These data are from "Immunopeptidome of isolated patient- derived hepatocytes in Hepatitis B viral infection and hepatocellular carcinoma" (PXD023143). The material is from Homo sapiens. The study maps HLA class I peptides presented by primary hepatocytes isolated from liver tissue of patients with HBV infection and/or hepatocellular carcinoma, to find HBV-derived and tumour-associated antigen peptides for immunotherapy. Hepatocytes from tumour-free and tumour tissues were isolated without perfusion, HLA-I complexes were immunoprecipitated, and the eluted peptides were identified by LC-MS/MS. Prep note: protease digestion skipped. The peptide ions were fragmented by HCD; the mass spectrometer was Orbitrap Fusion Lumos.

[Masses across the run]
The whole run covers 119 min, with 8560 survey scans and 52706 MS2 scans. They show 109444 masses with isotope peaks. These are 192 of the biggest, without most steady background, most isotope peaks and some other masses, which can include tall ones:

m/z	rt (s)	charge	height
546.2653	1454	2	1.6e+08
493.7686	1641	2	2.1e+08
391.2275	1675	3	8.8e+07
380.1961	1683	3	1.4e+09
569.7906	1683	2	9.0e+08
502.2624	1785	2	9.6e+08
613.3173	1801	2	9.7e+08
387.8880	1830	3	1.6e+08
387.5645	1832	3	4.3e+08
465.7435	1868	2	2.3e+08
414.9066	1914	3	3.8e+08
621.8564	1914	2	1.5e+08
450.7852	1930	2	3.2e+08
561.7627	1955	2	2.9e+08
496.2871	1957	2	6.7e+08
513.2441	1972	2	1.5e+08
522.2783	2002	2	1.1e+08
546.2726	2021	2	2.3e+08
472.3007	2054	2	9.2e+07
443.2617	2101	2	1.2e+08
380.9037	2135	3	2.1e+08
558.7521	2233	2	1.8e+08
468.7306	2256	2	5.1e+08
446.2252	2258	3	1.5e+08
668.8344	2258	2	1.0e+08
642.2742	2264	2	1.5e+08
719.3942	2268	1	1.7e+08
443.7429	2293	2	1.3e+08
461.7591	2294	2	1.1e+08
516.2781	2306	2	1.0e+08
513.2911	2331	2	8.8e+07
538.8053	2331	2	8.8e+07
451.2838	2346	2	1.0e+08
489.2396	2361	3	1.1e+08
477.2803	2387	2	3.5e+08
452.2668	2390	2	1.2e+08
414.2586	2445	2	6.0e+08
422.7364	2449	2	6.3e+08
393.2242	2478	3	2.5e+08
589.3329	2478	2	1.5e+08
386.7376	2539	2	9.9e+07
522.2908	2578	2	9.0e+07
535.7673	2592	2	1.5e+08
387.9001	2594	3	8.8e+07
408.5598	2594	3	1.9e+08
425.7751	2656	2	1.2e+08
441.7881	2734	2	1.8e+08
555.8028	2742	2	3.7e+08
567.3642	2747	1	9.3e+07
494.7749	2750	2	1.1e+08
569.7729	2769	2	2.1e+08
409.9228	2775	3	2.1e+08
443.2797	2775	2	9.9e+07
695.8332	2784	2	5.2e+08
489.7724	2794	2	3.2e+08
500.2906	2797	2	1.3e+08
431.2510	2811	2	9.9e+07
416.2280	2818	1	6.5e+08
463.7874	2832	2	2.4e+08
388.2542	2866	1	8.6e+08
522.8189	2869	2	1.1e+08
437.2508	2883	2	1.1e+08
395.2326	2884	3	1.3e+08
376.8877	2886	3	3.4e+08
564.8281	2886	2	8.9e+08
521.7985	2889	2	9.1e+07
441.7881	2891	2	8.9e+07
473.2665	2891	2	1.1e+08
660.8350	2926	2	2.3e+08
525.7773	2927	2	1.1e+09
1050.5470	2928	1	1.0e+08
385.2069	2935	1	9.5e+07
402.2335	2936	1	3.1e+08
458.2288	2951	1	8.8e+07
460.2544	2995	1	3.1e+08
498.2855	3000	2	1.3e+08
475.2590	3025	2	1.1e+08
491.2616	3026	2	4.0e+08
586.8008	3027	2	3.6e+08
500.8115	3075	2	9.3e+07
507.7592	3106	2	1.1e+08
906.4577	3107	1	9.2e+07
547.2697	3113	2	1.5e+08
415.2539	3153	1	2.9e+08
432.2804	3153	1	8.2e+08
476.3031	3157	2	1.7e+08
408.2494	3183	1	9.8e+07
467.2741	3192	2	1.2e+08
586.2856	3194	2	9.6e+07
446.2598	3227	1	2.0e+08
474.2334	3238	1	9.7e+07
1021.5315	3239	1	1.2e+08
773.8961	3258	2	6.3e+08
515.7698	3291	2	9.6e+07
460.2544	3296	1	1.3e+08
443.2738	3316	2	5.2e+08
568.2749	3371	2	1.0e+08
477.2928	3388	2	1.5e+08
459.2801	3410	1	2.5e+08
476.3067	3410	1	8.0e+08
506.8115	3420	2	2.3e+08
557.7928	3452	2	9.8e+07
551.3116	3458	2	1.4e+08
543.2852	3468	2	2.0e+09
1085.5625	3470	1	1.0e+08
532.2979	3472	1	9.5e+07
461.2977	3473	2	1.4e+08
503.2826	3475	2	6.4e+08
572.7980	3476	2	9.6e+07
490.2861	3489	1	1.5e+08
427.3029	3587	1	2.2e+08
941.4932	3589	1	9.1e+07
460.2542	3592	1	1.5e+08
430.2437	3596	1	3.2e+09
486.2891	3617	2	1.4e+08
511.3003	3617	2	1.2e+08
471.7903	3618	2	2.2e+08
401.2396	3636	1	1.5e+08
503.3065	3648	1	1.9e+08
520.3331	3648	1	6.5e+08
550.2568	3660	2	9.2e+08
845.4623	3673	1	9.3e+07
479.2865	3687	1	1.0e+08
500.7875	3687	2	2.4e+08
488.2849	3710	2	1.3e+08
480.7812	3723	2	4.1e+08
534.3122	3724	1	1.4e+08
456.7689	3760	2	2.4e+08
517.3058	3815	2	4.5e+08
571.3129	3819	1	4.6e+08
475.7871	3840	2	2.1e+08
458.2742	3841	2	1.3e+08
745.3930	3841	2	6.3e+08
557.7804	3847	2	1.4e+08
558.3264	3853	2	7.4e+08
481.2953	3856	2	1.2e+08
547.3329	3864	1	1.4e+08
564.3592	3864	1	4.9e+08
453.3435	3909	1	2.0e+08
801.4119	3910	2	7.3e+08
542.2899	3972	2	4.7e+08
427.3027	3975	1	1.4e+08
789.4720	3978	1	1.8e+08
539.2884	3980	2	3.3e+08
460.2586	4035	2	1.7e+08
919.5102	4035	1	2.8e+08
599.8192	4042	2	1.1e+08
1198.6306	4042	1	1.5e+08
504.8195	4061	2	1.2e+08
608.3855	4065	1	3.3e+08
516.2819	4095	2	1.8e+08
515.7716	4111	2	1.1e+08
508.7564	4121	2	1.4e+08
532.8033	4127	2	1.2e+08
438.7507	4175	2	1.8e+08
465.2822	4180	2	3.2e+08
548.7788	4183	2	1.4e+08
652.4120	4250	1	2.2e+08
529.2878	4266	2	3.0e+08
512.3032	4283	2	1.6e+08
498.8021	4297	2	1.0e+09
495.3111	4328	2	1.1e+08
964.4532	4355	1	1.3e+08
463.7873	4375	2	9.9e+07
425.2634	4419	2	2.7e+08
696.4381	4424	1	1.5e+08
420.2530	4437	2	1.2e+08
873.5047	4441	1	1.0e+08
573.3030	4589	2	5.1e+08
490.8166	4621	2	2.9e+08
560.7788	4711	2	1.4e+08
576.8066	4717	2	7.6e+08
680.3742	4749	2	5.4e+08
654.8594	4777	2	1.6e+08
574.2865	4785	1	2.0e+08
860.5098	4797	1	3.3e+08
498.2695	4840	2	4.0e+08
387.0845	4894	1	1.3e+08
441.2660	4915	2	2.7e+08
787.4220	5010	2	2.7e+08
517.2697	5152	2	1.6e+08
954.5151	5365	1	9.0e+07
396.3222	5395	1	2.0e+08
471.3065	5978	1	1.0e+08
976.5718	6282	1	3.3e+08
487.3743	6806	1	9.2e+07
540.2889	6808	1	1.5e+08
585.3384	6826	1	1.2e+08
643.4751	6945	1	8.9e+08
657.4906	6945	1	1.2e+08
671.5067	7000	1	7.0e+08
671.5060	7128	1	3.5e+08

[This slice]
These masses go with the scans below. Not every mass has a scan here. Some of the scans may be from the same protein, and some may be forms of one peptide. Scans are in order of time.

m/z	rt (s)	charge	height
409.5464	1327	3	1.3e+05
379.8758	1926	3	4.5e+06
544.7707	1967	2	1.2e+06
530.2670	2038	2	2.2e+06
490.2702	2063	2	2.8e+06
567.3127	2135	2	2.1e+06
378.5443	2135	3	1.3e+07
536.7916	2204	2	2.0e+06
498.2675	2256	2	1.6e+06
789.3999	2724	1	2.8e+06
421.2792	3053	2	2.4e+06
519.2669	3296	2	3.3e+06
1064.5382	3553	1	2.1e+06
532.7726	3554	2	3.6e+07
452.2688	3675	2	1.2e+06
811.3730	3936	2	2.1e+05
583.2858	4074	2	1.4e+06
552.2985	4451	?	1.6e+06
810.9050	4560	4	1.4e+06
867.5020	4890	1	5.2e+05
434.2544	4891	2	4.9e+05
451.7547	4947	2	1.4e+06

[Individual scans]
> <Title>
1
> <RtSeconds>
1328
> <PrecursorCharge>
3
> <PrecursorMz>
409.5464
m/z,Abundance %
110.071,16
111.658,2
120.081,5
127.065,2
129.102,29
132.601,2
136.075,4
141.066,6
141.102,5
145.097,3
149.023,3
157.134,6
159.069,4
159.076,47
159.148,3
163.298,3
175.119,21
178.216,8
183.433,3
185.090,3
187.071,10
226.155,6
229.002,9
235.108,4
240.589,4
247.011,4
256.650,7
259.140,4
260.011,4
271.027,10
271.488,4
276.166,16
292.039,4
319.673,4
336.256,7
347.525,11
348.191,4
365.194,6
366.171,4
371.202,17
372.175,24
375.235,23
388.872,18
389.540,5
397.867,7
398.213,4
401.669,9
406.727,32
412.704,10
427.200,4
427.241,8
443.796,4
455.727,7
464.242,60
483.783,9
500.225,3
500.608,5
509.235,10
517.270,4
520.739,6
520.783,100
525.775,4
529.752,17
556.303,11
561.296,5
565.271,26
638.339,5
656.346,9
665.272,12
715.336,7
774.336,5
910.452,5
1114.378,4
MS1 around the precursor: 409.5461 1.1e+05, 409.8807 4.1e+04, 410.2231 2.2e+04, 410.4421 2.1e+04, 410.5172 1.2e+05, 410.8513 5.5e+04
Hits:
1. DAIDRSGHVTR, 99%
Labelled peaks:
  520.78 y9^2+
  464.24 y8^2+
  159.08 a2
  406.73 y7^2+
  375.24 y3
  175.12 y1
  371.20 y10^3+
  110.07 immonium H
  276.17 y2
  347.53 y9^3+
  556.30 y10^2+
  187.07 b2
  656.35 y6
  715.34 b7
  256.65 y4^2+
  455.73 y8-NH3^2+
  910.45 y8-NH3
  638.34 y6-H2O
  259.14 y2-NH3
  319.67 y6-H2O^2+
  398.21 y7-NH3^2+

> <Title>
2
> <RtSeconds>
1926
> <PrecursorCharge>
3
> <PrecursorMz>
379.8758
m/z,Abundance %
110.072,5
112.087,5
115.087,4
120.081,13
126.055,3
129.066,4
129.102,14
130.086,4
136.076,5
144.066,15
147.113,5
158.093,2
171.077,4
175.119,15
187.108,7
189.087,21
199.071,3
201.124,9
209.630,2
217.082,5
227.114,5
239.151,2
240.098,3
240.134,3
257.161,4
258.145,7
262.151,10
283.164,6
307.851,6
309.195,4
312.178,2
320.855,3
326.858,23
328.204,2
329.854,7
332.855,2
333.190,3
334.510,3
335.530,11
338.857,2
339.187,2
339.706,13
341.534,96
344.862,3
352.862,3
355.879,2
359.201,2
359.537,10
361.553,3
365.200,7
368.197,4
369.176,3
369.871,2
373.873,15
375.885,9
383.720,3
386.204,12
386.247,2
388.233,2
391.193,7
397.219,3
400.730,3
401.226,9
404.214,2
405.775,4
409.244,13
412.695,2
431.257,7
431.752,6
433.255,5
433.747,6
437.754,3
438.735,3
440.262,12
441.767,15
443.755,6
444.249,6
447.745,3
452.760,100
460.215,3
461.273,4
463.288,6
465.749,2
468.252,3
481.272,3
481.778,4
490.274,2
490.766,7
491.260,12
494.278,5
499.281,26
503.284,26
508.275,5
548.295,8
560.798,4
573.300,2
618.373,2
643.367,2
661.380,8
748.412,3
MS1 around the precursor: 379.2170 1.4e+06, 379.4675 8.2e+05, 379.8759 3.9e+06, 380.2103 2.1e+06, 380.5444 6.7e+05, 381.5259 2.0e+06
Hits:
1. DTSRLFRSR, 99%
Labelled peaks:
  452.76 y7-NH3^2+
  341.53 y8^3+
  503.28 y8-NH3^2+
  189.09 a2
  373.87 precursor-H2O^3+
  175.12 y1
  339.71 y5^2+
  120.08 immonium F
  409.24 y6-NH3^2+
  262.15 y2
  401.23 y3-NH3
  548.30 y4-NH3
  661.38 y5-NH3
  307.85 y7^3+
  283.16 y4^2+
  112.09 immonium R-NH3
  217.08 b2
  461.27 y7^2+
  199.07 b2-H2O
  438.74 b7^2+
  460.22 b4
  573.30 b5
  209.63 y3^2+
  158.09 y1-NH3

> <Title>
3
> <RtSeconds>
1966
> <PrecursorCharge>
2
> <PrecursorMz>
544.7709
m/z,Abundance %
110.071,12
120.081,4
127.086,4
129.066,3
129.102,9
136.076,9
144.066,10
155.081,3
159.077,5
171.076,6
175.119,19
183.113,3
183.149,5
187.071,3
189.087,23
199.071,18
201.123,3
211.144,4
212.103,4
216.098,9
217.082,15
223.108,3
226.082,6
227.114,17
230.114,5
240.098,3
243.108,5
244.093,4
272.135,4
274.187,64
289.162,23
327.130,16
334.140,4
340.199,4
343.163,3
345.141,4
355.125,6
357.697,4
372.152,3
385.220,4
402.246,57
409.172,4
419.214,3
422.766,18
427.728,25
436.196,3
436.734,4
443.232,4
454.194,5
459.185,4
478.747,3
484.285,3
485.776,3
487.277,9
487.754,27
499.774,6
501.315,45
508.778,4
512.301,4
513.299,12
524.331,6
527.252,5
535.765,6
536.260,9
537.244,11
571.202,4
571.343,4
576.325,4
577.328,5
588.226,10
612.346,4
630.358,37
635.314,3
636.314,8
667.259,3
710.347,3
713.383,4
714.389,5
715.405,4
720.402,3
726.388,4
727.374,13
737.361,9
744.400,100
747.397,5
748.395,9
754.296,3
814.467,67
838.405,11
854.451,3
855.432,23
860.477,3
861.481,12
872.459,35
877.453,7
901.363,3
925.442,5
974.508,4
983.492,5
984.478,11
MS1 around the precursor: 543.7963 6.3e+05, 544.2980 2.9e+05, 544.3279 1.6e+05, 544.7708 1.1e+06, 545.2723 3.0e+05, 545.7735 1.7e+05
Hits:
1. DTQNEVLNR, 99%
Labelled peaks:
  744.40 y6
  402.25 y3
  501.32 y4
  630.36 y5
  872.46 y7
  427.73 y7-H2O^2+
  855.43 y7-NH3
  289.16 y2
  189.09 a2
  175.12 y1
  199.07 b2-H2O
  327.13 b3-H2O
  217.08 b2
  727.37 y6-NH3
  588.23 b5
  536.26 precursor-NH3^2+
  216.10 int. NE-CO
  535.77 precursor-H2O^2+
  226.08 int. NE-H2O
  230.11 int. TQ
  243.11 int. QN
  385.22 y3-NH3
  612.35 y5-H2O
  459.19 b4
  571.20 b5-NH3
  272.14 y2-NH3
  212.10 int. TQ-H2O
  244.09 int. NE
  436.73 y7^2+
  345.14 b3
  726.39 y6-H2O
  854.45 y7-H2O
  343.16 int. NEV
  372.15 int. QNE
  478.75 y8-NH3^2+
  484.29 y4-NH3
Probably co-isolated: LPYHHVIHA [z=2] - b2 211.14, y2 227.11, y3 340.20, y5 576.33, y6 713.38, b6 747.40, b7 860.48

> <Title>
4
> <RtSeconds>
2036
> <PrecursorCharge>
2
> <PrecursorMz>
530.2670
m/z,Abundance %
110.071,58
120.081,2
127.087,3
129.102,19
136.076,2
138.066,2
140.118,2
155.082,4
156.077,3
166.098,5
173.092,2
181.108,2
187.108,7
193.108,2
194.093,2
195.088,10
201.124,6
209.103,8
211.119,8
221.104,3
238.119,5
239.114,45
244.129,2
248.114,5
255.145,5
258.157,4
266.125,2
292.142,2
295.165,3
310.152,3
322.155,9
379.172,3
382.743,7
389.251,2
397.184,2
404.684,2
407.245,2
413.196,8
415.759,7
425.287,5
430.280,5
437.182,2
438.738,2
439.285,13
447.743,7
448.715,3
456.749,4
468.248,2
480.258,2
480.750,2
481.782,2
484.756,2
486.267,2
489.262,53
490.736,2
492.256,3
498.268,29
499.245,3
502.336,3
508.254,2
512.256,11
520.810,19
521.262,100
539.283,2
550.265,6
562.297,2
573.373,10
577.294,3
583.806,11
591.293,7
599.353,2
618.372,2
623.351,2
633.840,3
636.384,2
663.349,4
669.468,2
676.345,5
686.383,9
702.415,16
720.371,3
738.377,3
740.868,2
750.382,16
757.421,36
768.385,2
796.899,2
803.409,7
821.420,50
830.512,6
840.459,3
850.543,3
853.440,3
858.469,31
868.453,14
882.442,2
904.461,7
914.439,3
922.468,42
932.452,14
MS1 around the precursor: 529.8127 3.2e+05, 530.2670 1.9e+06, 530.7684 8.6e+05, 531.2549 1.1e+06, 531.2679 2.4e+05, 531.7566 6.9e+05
Hits:
1. HTASILDRM[Oxidation], 99%
Labelled peaks:
  521.26 precursor-H2O^2+
  110.07 immonium H
  821.42 y7
  239.11 b2
  922.47 y8
  757.42 y7-CH4SO
  858.47 y8-CH4SO
  498.27 precursor-CH4SO^2+
  750.38 y6
  686.38 y6-CH4SO
  322.16 y2
  211.12 a2
  904.46 y8-H2O
  447.74 b8^2+
  803.41 y7-H2O
  550.27 y4
  201.12 int. SI
  663.35 y5
  155.08 int. TA-H2O
  258.16 y2-CH4SO
  221.10 b2-H2O
  738.38 b7
  492.26 b5-H2O
  379.17 b4-H2O
  310.15 b3
  720.37 b7-H2O
  437.18 y3
  486.27 y4-CH4SO
  173.09 int. TA
  599.35 y5-CH4SO
  438.74 b8-H2O^2+
  397.18 b4
  292.14 b3-H2O
  623.35 b6
Probably co-isolated: EVKEAIITR [z=2] - y3 389.25, y4 502.34, y5 573.37, y6 702.42, y7 830.51

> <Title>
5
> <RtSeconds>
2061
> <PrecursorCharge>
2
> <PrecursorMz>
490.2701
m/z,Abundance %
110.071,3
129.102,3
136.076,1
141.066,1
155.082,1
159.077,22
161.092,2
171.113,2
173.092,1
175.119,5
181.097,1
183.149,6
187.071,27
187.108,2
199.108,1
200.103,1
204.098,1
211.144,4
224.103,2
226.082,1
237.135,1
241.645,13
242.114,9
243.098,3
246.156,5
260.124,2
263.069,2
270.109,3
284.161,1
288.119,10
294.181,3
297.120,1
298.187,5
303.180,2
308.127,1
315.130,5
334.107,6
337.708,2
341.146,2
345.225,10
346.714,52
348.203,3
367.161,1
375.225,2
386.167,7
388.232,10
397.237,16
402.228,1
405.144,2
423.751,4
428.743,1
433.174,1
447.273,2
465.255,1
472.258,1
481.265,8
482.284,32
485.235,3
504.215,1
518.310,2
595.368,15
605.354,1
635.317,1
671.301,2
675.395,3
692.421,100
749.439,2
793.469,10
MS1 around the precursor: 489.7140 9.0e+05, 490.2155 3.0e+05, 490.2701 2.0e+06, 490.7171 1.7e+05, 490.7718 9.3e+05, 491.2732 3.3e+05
Hits:
1. DATPLHVAR, 99%
Labelled peaks:
  692.42 y6
  346.71 y6^2+
  482.28 y4
  187.07 b2
  159.08 a2
  397.24 y7^2+
  595.37 y5
  241.65 y4^2+
  345.23 y3
  388.23 y7-H2O^2+
  288.12 b3
  793.47 y7
  481.27 precursor-H2O^2+
  183.15 int. PL-CO
  298.19 y5^2+
  175.12 y1
  246.16 y2
  211.14 int. PL
  423.75 y8-H2O^2+
  270.11 b3-H2O
  675.40 y6-NH3
  110.07 immonium H
  348.20 int. PLH
  260.12 a3
  171.11 int. VA
  518.31 int. PLHVA
  447.27 int. PLHV
  173.09 int. AT
  465.26 y4-NH3
  237.14 int. HV
  635.32 b6
  199.11 int. TP
  181.10 int. TP-H2O
  367.16 b4-H2O
  155.08 int. AT-H2O
Probably co-isolated: DAQAVADM[Oxidation]AA [z=2] - y2 161.09, y3 308.13, b3 315.13, b4 386.17, b5 485.24, b7 671.30

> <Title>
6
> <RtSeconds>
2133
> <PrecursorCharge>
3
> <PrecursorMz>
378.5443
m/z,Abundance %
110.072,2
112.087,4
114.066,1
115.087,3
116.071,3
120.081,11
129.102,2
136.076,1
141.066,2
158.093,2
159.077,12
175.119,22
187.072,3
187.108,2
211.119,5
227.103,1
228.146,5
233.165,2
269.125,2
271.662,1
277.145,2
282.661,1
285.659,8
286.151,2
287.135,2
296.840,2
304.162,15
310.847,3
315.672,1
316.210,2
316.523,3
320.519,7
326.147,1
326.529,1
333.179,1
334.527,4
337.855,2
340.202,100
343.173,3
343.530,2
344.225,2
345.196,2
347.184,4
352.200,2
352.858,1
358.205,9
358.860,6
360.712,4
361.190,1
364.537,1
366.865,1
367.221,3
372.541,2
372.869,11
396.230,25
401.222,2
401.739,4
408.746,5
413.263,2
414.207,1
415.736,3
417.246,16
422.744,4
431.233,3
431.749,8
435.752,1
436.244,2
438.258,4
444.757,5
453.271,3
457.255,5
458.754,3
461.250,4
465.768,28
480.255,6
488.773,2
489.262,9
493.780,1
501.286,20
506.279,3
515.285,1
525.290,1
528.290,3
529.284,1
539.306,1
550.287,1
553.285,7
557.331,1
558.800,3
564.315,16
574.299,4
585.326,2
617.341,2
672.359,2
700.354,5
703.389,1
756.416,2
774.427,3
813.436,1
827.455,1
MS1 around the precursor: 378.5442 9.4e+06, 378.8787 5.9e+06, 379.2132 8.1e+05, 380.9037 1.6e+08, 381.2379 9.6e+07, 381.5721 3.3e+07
Hits:
1. DARARFLER, 99%
Labelled peaks:
  340.20 y8^3+
  465.77 y7-NH3^2+
  396.23 y6^2+
  175.12 y1
  501.29 y8-NH3^2+
  417.25 y3
  564.32 y4
  304.16 y2
  159.08 a2
  120.08 immonium F
  372.87 precursor-NH3^3+
  285.66 b5^2+
  553.29 b5-NH3
  480.26 b8^2+
  228.15 int. AR
  700.35 b6-NH3
  112.09 immonium R-NH3
  360.71 y5^2+
  415.74 b7^2+
  774.43 y6-NH3
  343.17 b3
  187.07 b2
  316.52 y7^3+
  158.09 y1-NH3
  287.14 y2-NH3
  352.20 y5-NH3^2+
  277.15 b5-NH3^2+
  286.15 y2-H2O
  372.54 precursor-H2O^3+
  703.39 y5-NH3
  282.66 y4^2+
  414.21 b4
  326.15 b3-NH3
  813.44 b7-NH3

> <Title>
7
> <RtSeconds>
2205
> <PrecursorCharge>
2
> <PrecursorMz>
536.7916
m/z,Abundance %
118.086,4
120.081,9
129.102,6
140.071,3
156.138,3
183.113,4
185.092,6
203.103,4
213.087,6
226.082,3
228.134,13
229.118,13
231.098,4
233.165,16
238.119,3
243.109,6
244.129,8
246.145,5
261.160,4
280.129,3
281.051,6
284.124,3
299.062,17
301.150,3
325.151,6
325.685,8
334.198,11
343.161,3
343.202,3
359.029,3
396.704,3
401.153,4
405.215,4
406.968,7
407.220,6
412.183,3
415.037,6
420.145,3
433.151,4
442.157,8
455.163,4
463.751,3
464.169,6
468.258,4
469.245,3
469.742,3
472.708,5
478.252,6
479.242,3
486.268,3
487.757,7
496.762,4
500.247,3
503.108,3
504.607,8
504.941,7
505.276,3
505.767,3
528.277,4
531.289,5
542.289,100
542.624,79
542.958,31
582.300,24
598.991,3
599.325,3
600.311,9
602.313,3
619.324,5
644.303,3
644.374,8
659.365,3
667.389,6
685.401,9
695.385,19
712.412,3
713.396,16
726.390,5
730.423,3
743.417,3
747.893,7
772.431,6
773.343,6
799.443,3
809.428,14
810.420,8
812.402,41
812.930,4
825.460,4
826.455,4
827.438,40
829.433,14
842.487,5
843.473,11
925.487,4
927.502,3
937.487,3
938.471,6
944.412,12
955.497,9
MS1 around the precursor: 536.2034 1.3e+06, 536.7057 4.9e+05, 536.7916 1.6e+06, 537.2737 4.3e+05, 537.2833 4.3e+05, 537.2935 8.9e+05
Hits:
1. ETVRNINQV, 99%
Labelled peaks:
  827.44 b7
  582.30 b5-H2O
  695.39 b6-H2O
  713.40 b6
  809.43 b7-H2O
  228.13 y2-H2O
  229.12 y2-NH3
  955.50 b8
  600.31 b5
  685.40 a6
  213.09 b2-H2O
  938.47 b8-NH3
  478.25 b8^2+
  726.39 y6-NH3
  842.49 y7
  246.15 y2
  203.10 a2
  231.10 b2
  405.22 b7-H2O^2+
  468.26 b4-H2O
  528.28 precursor-NH3^2+
  118.09 y1
  825.46 y7-NH3
  343.16 y3-NH3
  743.42 y6
  469.74 b8-NH3^2+
  469.25 b4-NH3
  799.44 a7
  937.49 b8-H2O
  927.50 a8
  486.27 b4

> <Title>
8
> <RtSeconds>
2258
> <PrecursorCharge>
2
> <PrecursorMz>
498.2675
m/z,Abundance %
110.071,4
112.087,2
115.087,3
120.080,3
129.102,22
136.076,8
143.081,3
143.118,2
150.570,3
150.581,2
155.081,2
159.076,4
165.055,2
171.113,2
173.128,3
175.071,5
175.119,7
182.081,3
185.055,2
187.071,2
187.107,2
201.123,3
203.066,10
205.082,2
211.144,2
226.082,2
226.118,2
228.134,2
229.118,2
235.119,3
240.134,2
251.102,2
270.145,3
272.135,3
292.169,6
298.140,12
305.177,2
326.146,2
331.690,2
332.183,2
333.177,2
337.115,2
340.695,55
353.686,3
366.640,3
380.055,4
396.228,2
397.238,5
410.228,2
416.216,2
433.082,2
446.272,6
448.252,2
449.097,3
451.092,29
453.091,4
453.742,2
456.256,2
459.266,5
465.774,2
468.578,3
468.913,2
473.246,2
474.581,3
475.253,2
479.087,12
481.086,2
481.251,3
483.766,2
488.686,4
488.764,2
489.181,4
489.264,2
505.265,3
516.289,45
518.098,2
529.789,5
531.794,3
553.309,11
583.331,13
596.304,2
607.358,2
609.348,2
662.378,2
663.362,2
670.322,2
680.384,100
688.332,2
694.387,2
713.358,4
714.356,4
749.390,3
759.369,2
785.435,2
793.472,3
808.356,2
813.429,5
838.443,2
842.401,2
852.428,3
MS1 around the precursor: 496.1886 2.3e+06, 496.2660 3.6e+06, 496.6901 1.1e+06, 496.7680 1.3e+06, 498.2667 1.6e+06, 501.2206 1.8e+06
Hits:
1. DSLPHRLSA, 98%
Labelled peaks:
  680.38 y6
  340.70 y6^2+
  583.33 y5
  298.14 b3-H2O
  203.07 b2
  446.27 y4
  292.17 y5^2+
  397.24 y7^2+
  175.07 a2
  110.07 immonium H
  159.08 y2-H2O
  201.12 int. SL
  793.47 y7
  353.69 b6^2+
  235.12 int. PH
  173.13 int. SL-CO
  489.26 precursor-H2O^2+
  185.06 b2-H2O
  663.36 y6-NH3
  453.74 b8^2+
  331.69 y6-H2O^2+
  332.18 y6-NH3^2+
  410.23 b7^2+
  211.14 int. LP
  112.09 immonium R-NH3
  662.38 y6-H2O

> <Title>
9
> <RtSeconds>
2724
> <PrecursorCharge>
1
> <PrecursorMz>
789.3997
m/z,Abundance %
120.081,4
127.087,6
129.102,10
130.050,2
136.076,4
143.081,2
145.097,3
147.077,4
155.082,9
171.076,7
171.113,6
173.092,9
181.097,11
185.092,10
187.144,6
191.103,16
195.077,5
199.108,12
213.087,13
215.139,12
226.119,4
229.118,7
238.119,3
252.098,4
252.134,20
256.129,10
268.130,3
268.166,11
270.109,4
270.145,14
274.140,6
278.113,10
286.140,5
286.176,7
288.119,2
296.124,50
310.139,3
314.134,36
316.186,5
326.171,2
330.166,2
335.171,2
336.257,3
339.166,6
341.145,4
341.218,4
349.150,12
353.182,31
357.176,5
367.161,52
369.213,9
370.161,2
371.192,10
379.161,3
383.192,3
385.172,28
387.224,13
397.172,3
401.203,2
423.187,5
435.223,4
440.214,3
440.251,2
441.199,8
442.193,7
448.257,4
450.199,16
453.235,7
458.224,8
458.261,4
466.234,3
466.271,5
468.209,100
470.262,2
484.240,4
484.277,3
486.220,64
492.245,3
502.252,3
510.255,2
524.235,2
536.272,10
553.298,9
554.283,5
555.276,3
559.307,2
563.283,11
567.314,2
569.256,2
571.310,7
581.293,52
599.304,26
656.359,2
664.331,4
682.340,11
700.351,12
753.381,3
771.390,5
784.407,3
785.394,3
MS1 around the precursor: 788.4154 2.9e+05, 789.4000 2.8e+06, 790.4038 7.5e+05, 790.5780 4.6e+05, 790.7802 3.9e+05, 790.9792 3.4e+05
Hits:
1. DPTATLTA, 95%
Labelled peaks:
  468.21 b5-H2O
  486.22 b5
  581.29 b6-H2O
  367.16 b4-H2O
  314.13 b3
  385.17 b4
  599.30 b6
  252.13 int. PTA-H2O
  191.10 y2
  270.15 int. PTA
  387.22 y4-H2O
  213.09 b2
  215.14 int. TL
  199.11 int. PT
  700.35 b7
  682.34 b7-H2O
  181.10 int. PT-H2O
  371.19 int. PTAT
  185.09 a2
  256.13 int. TAT-H2O
  173.09 y2-H2O
  458.22 a5
  286.18 y3-H2O
  571.31 a6
  274.14 int. TAT
  187.14 int. TL-CO
  171.11 int. PT-CO
  316.19 int. TLT
  357.18 a4
  771.39 precursor-H2O
  286.14 a3
  458.26 y5-H2O
  484.28 int. PTATL
  559.31 y6-H2O
  656.36 y7-H2O

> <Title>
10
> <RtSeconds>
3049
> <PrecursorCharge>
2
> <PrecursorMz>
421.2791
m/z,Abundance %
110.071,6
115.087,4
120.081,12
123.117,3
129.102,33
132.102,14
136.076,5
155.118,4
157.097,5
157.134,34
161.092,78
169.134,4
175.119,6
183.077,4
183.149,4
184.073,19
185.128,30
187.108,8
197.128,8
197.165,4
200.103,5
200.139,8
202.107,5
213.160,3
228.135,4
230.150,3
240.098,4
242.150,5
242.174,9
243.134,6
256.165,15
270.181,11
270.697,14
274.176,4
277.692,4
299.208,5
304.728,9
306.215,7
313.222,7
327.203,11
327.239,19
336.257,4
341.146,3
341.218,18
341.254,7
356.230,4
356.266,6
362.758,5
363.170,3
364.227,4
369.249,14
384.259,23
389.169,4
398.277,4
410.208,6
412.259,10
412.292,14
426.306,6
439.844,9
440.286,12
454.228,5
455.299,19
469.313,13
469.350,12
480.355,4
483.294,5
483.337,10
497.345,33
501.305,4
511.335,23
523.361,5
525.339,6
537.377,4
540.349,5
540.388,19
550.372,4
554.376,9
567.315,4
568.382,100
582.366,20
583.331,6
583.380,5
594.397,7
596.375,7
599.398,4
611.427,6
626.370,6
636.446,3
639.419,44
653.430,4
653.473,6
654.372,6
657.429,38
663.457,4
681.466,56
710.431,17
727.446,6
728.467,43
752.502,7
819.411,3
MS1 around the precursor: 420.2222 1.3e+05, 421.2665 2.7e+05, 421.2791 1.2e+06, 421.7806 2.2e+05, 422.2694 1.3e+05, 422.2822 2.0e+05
Hits:
1. IAKVGVLAA, 99%
Labelled peaks:
  568.38 b6
  161.09 y2
  681.47 b7
  728.47 y8
  657.43 y7
  157.13 a2
  185.13 b2
  384.26 int. KVGV
  540.39 a6
  341.22 int. GVLA
  256.17 y3-H2O
  369.25 int. VGVL
  412.29 b4
  469.31 b5
  270.18 int. GVL
  313.22 b3
  752.50 b8
  653.47 a7
  299.21 int. AKV
  663.46 b7-H2O
  550.37 b6-H2O
  356.23 int. AKVG
  274.18 y3

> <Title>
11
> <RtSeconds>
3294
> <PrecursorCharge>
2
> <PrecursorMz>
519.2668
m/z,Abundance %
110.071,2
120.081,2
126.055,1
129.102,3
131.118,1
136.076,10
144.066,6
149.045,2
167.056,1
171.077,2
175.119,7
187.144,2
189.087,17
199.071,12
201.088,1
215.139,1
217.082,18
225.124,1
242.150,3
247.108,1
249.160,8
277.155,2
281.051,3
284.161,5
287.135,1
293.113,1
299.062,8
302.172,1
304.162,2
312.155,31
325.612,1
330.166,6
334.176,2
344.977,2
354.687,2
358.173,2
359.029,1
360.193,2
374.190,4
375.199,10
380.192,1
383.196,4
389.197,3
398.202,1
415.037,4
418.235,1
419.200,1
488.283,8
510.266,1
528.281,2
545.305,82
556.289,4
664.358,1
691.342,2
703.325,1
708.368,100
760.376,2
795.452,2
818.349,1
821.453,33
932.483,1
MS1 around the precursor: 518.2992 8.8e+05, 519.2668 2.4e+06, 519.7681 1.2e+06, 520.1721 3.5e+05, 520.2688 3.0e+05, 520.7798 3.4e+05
Hits:
1. DTLYGLAER, 99%
Labelled peaks:
  708.37 y6
  545.31 y5
  821.45 y7
  312.16 b3-H2O
  217.08 b2
  189.09 a2
  199.07 b2-H2O
  375.20 y3
  136.08 immonium Y
  488.28 y4
  249.16 int. LY-CO
  175.12 y1
  330.17 b3
  242.15 int. GLA
  277.16 int. LY
  304.16 y2
  334.18 int. LYG
  187.14 int. TL-CO
  691.34 y6-NH3
  358.17 y3-NH3
  528.28 y5-NH3
  354.69 y6^2+
  510.27 precursor-H2O^2+
  215.14 int. TL
  302.17 a3
  287.14 y2-NH3
  201.09 int. AE

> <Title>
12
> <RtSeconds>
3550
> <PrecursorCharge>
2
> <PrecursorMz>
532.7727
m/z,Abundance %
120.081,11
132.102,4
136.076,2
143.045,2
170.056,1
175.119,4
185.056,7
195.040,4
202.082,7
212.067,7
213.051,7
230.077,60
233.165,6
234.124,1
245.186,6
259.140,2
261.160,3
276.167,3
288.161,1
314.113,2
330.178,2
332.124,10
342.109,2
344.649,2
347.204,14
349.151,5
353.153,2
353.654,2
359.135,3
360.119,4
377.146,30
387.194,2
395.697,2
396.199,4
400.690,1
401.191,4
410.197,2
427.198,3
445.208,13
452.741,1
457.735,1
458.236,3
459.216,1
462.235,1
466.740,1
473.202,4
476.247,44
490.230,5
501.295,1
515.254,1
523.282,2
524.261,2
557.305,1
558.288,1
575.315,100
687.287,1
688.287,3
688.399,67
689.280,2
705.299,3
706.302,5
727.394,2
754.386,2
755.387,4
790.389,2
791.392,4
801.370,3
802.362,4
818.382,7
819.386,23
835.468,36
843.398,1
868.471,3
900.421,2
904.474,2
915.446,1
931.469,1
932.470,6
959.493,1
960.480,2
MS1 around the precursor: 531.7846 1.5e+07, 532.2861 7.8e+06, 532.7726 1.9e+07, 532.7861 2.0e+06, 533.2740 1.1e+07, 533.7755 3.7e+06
Hits:
1. DNFLVEATR, 99%
Labelled peaks:
  575.32 y5
  688.40 y6
  230.08 b2
  476.25 y4
  835.47 y7
  377.15 b3
  347.20 y3
  120.08 immonium F
  212.07 b2-H2O
  202.08 a2
  213.05 b2-NH3
  233.17 int. FL-CO
  490.23 b4
  349.15 a3
  360.12 b3-NH3
  175.12 y1
  473.20 b4-NH3
  261.16 int. FL
  458.24 y4-H2O
  276.17 y2
  359.14 b3-H2O
  330.18 y3-NH3
  259.14 y2-NH3
  524.26 precursor-NH3^2+
  558.29 y5-NH3
  557.31 y5-H2O
  459.22 y4-NH3
  462.24 a4
  288.16 y5^2+

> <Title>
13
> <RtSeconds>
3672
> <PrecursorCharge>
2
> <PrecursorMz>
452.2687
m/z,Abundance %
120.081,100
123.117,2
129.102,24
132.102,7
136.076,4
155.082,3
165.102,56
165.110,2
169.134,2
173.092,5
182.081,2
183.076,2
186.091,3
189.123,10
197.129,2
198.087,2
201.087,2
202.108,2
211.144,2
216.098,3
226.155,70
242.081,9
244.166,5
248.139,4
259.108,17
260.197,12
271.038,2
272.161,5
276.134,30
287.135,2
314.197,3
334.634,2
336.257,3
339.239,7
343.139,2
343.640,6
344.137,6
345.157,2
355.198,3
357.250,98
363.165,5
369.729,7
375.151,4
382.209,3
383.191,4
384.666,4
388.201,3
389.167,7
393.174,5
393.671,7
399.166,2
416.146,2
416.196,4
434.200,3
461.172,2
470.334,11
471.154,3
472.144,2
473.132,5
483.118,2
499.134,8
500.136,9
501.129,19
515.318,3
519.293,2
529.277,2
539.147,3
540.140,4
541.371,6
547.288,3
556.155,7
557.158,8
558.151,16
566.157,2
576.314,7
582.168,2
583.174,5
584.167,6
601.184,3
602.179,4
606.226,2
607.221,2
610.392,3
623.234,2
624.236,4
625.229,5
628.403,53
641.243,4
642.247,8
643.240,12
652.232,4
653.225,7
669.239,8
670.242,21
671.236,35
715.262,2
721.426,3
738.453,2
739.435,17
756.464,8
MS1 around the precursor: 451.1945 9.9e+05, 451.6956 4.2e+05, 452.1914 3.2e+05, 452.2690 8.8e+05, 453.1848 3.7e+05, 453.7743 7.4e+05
Hits:
1. FQSALPKI, 99%
Labelled peaks:
  120.08 immonium F
  357.25 y3
  226.16 int. PK
  628.40 y6
  276.13 b2
  259.11 b2-NH3
  739.44 y7-NH3
  260.20 y2
  470.33 y4
  756.46 y7
  132.10 y1
  369.73 y7-H2O^2+
  339.24 y3-H2O
  541.37 y5
  272.16 int. SAL
  363.17 b3
  416.20 b4-H2O
  248.14 a2
  610.39 y6-H2O
  216.10 int. QS
  434.20 b4
  547.29 b5
  287.14 int. QSA
  211.14 int. LP
  738.45 y7-H2O
  529.28 b5-H2O
  345.16 b3-H2O
  198.09 int. QS-H2O
  519.29 a5

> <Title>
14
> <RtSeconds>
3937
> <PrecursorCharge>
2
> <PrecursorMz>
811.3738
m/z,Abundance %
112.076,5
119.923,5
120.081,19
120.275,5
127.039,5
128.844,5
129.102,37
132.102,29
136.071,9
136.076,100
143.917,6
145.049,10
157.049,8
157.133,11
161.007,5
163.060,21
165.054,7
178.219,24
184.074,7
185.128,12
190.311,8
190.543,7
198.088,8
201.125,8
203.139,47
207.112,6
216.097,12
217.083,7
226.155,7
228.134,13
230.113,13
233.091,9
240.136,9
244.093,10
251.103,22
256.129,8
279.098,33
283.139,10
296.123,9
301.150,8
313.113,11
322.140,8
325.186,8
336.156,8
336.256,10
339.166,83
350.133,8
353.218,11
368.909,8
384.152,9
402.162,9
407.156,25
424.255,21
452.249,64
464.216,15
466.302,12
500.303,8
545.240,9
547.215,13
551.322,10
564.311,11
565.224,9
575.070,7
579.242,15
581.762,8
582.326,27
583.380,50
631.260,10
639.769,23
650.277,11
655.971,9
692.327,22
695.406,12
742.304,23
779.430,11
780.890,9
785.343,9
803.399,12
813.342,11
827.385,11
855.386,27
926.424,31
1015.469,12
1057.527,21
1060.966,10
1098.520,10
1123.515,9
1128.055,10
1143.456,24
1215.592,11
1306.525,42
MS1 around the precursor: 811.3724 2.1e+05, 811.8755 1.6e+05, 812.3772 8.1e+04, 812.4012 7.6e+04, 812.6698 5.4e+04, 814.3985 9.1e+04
Hits:
1. YDQSAYDGKDYIAL, 99%
Labelled peaks:
  136.08 immonium Y
  203.14 y2
  1306.53 b11
  279.10 b2
  132.10 y1
  407.16 b3
  1143.46 b10
  251.10 a2
  1057.53 y9
  464.22 int. YDGK
  547.22 b5-H2O
  185.13 y2-H2O
  1215.59 y11
  779.43 y7
  565.22 b5
  402.16 int. DQSA
  322.14 int. SAY
  301.15 int. DGK
  350.13 int. AYD

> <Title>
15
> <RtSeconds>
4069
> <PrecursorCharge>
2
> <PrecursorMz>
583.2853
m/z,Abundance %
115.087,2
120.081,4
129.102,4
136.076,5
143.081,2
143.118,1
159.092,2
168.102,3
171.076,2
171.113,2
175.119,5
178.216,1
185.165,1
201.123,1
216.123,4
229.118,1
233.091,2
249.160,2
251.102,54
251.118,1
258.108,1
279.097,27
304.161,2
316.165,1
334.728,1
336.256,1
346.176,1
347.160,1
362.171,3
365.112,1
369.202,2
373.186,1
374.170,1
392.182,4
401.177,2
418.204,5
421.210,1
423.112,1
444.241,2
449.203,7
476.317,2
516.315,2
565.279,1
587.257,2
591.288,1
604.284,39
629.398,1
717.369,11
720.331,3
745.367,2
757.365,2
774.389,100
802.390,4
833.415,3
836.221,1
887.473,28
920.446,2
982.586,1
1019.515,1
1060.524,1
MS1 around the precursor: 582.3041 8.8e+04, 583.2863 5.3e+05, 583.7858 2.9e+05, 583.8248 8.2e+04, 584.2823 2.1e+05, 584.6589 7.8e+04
Hits:
1. DYIGIWNER, 99%
Labelled peaks:
  774.39 y6
  251.10 a2
  604.28 y4
  887.47 y7
  279.10 b2
  717.37 y5
  449.20 b4
  136.08 immonium Y
  418.20 y3
  175.12 y1
  392.18 b3
  444.24 y7^2+
  587.26 y4-NH3
  757.37 y6-NH3
  171.11 int. IG
  304.16 y2
  159.09 immonium W
  401.18 y3-NH3
  143.12 int. IG-CO
  421.21 a4
  374.17 b3-H2O

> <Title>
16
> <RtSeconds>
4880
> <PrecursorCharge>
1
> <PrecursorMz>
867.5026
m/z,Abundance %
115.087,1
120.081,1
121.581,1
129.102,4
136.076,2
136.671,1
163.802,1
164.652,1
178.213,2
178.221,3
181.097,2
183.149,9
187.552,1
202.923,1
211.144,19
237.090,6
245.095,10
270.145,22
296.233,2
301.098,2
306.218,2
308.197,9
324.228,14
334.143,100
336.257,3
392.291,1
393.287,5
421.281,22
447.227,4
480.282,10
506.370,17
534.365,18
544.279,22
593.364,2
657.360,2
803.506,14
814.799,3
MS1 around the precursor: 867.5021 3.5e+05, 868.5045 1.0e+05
Hits:
1. LPLPLPM[Oxidation]A, 90%
Labelled peaks:
  334.14 y3
  544.28 y5
  421.28 b4
  270.15 y3-CH4SO
  211.14 b2
  534.37 b5
  506.37 a5
  324.23 b3
  803.51 precursor-CH4SO
  245.10 int. PM[Oxidation]
  480.28 y5-CH4SO
  183.15 a2
  308.20 int. PLP
  237.09 y2
  393.29 a4
  447.23 y4
  657.36 y6
  593.36 y6-CH4SO
  296.23 a3

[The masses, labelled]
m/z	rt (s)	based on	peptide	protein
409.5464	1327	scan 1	DAIDRSGHVTR	DHX40
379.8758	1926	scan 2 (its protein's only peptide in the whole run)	DTSRLFRSR	ABHD15 (rests on one peptide)
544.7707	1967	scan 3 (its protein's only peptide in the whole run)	DTQNEVLNR	PLEKHA6 (rests on one peptide)
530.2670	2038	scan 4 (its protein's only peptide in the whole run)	HTASILDRM[Oxidation]	CD63 (rests on one peptide)
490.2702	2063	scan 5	DATPLHVAR	R3HCC1L
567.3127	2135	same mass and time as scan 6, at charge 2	DARARFLER	DHX40
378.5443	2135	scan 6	DARARFLER	DHX40
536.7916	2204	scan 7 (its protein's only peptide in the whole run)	ETVRNINQV	TRAK1 (rests on one peptide)
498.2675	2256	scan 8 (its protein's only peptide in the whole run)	DSLPHRLSA	NAA15 (rests on one peptide)
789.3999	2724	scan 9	DPTATLTA	VPS50
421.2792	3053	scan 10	IAKVGVLAA	LIMA1
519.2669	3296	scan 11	DTLYGLAER	VPS50
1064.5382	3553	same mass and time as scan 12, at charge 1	DNFLVEATR	GALC
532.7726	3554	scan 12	DNFLVEATR	GALC
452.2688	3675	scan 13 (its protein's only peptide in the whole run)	FQSALPKI	ISG20L2 (rests on one peptide)
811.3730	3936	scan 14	YDQSAYDGKDYIAL	HLA-C
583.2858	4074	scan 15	DYIGIWNER	GALC
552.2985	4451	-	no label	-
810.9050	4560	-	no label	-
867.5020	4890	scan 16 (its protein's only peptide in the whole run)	LPLPLPM[Oxidation]A	AMOTL1 (rests on one peptide)
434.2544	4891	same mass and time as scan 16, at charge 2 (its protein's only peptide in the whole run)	LPLPLPM[Oxidation]A	AMOTL1 (rests on one peptide)
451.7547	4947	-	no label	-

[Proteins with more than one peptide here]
- Scans 1 and 6: 2 peptides of Probable ATP-dependent RNA helicase DHX40 (DHX40, Q8IX18). These scans cover residues 471-481 and 755-763 of its 779 residues.
- Scans 9 and 11: 2 peptides of Syndetin (VPS50, Q96JG6). These scans cover residues 691-698 and 721-729 of its 964 residues.
- Scans 12 and 15: 2 peptides of Galactocerebrosidase (GALC, P54803). These scans cover residues 191-199 and 677-685 of its 685 residues.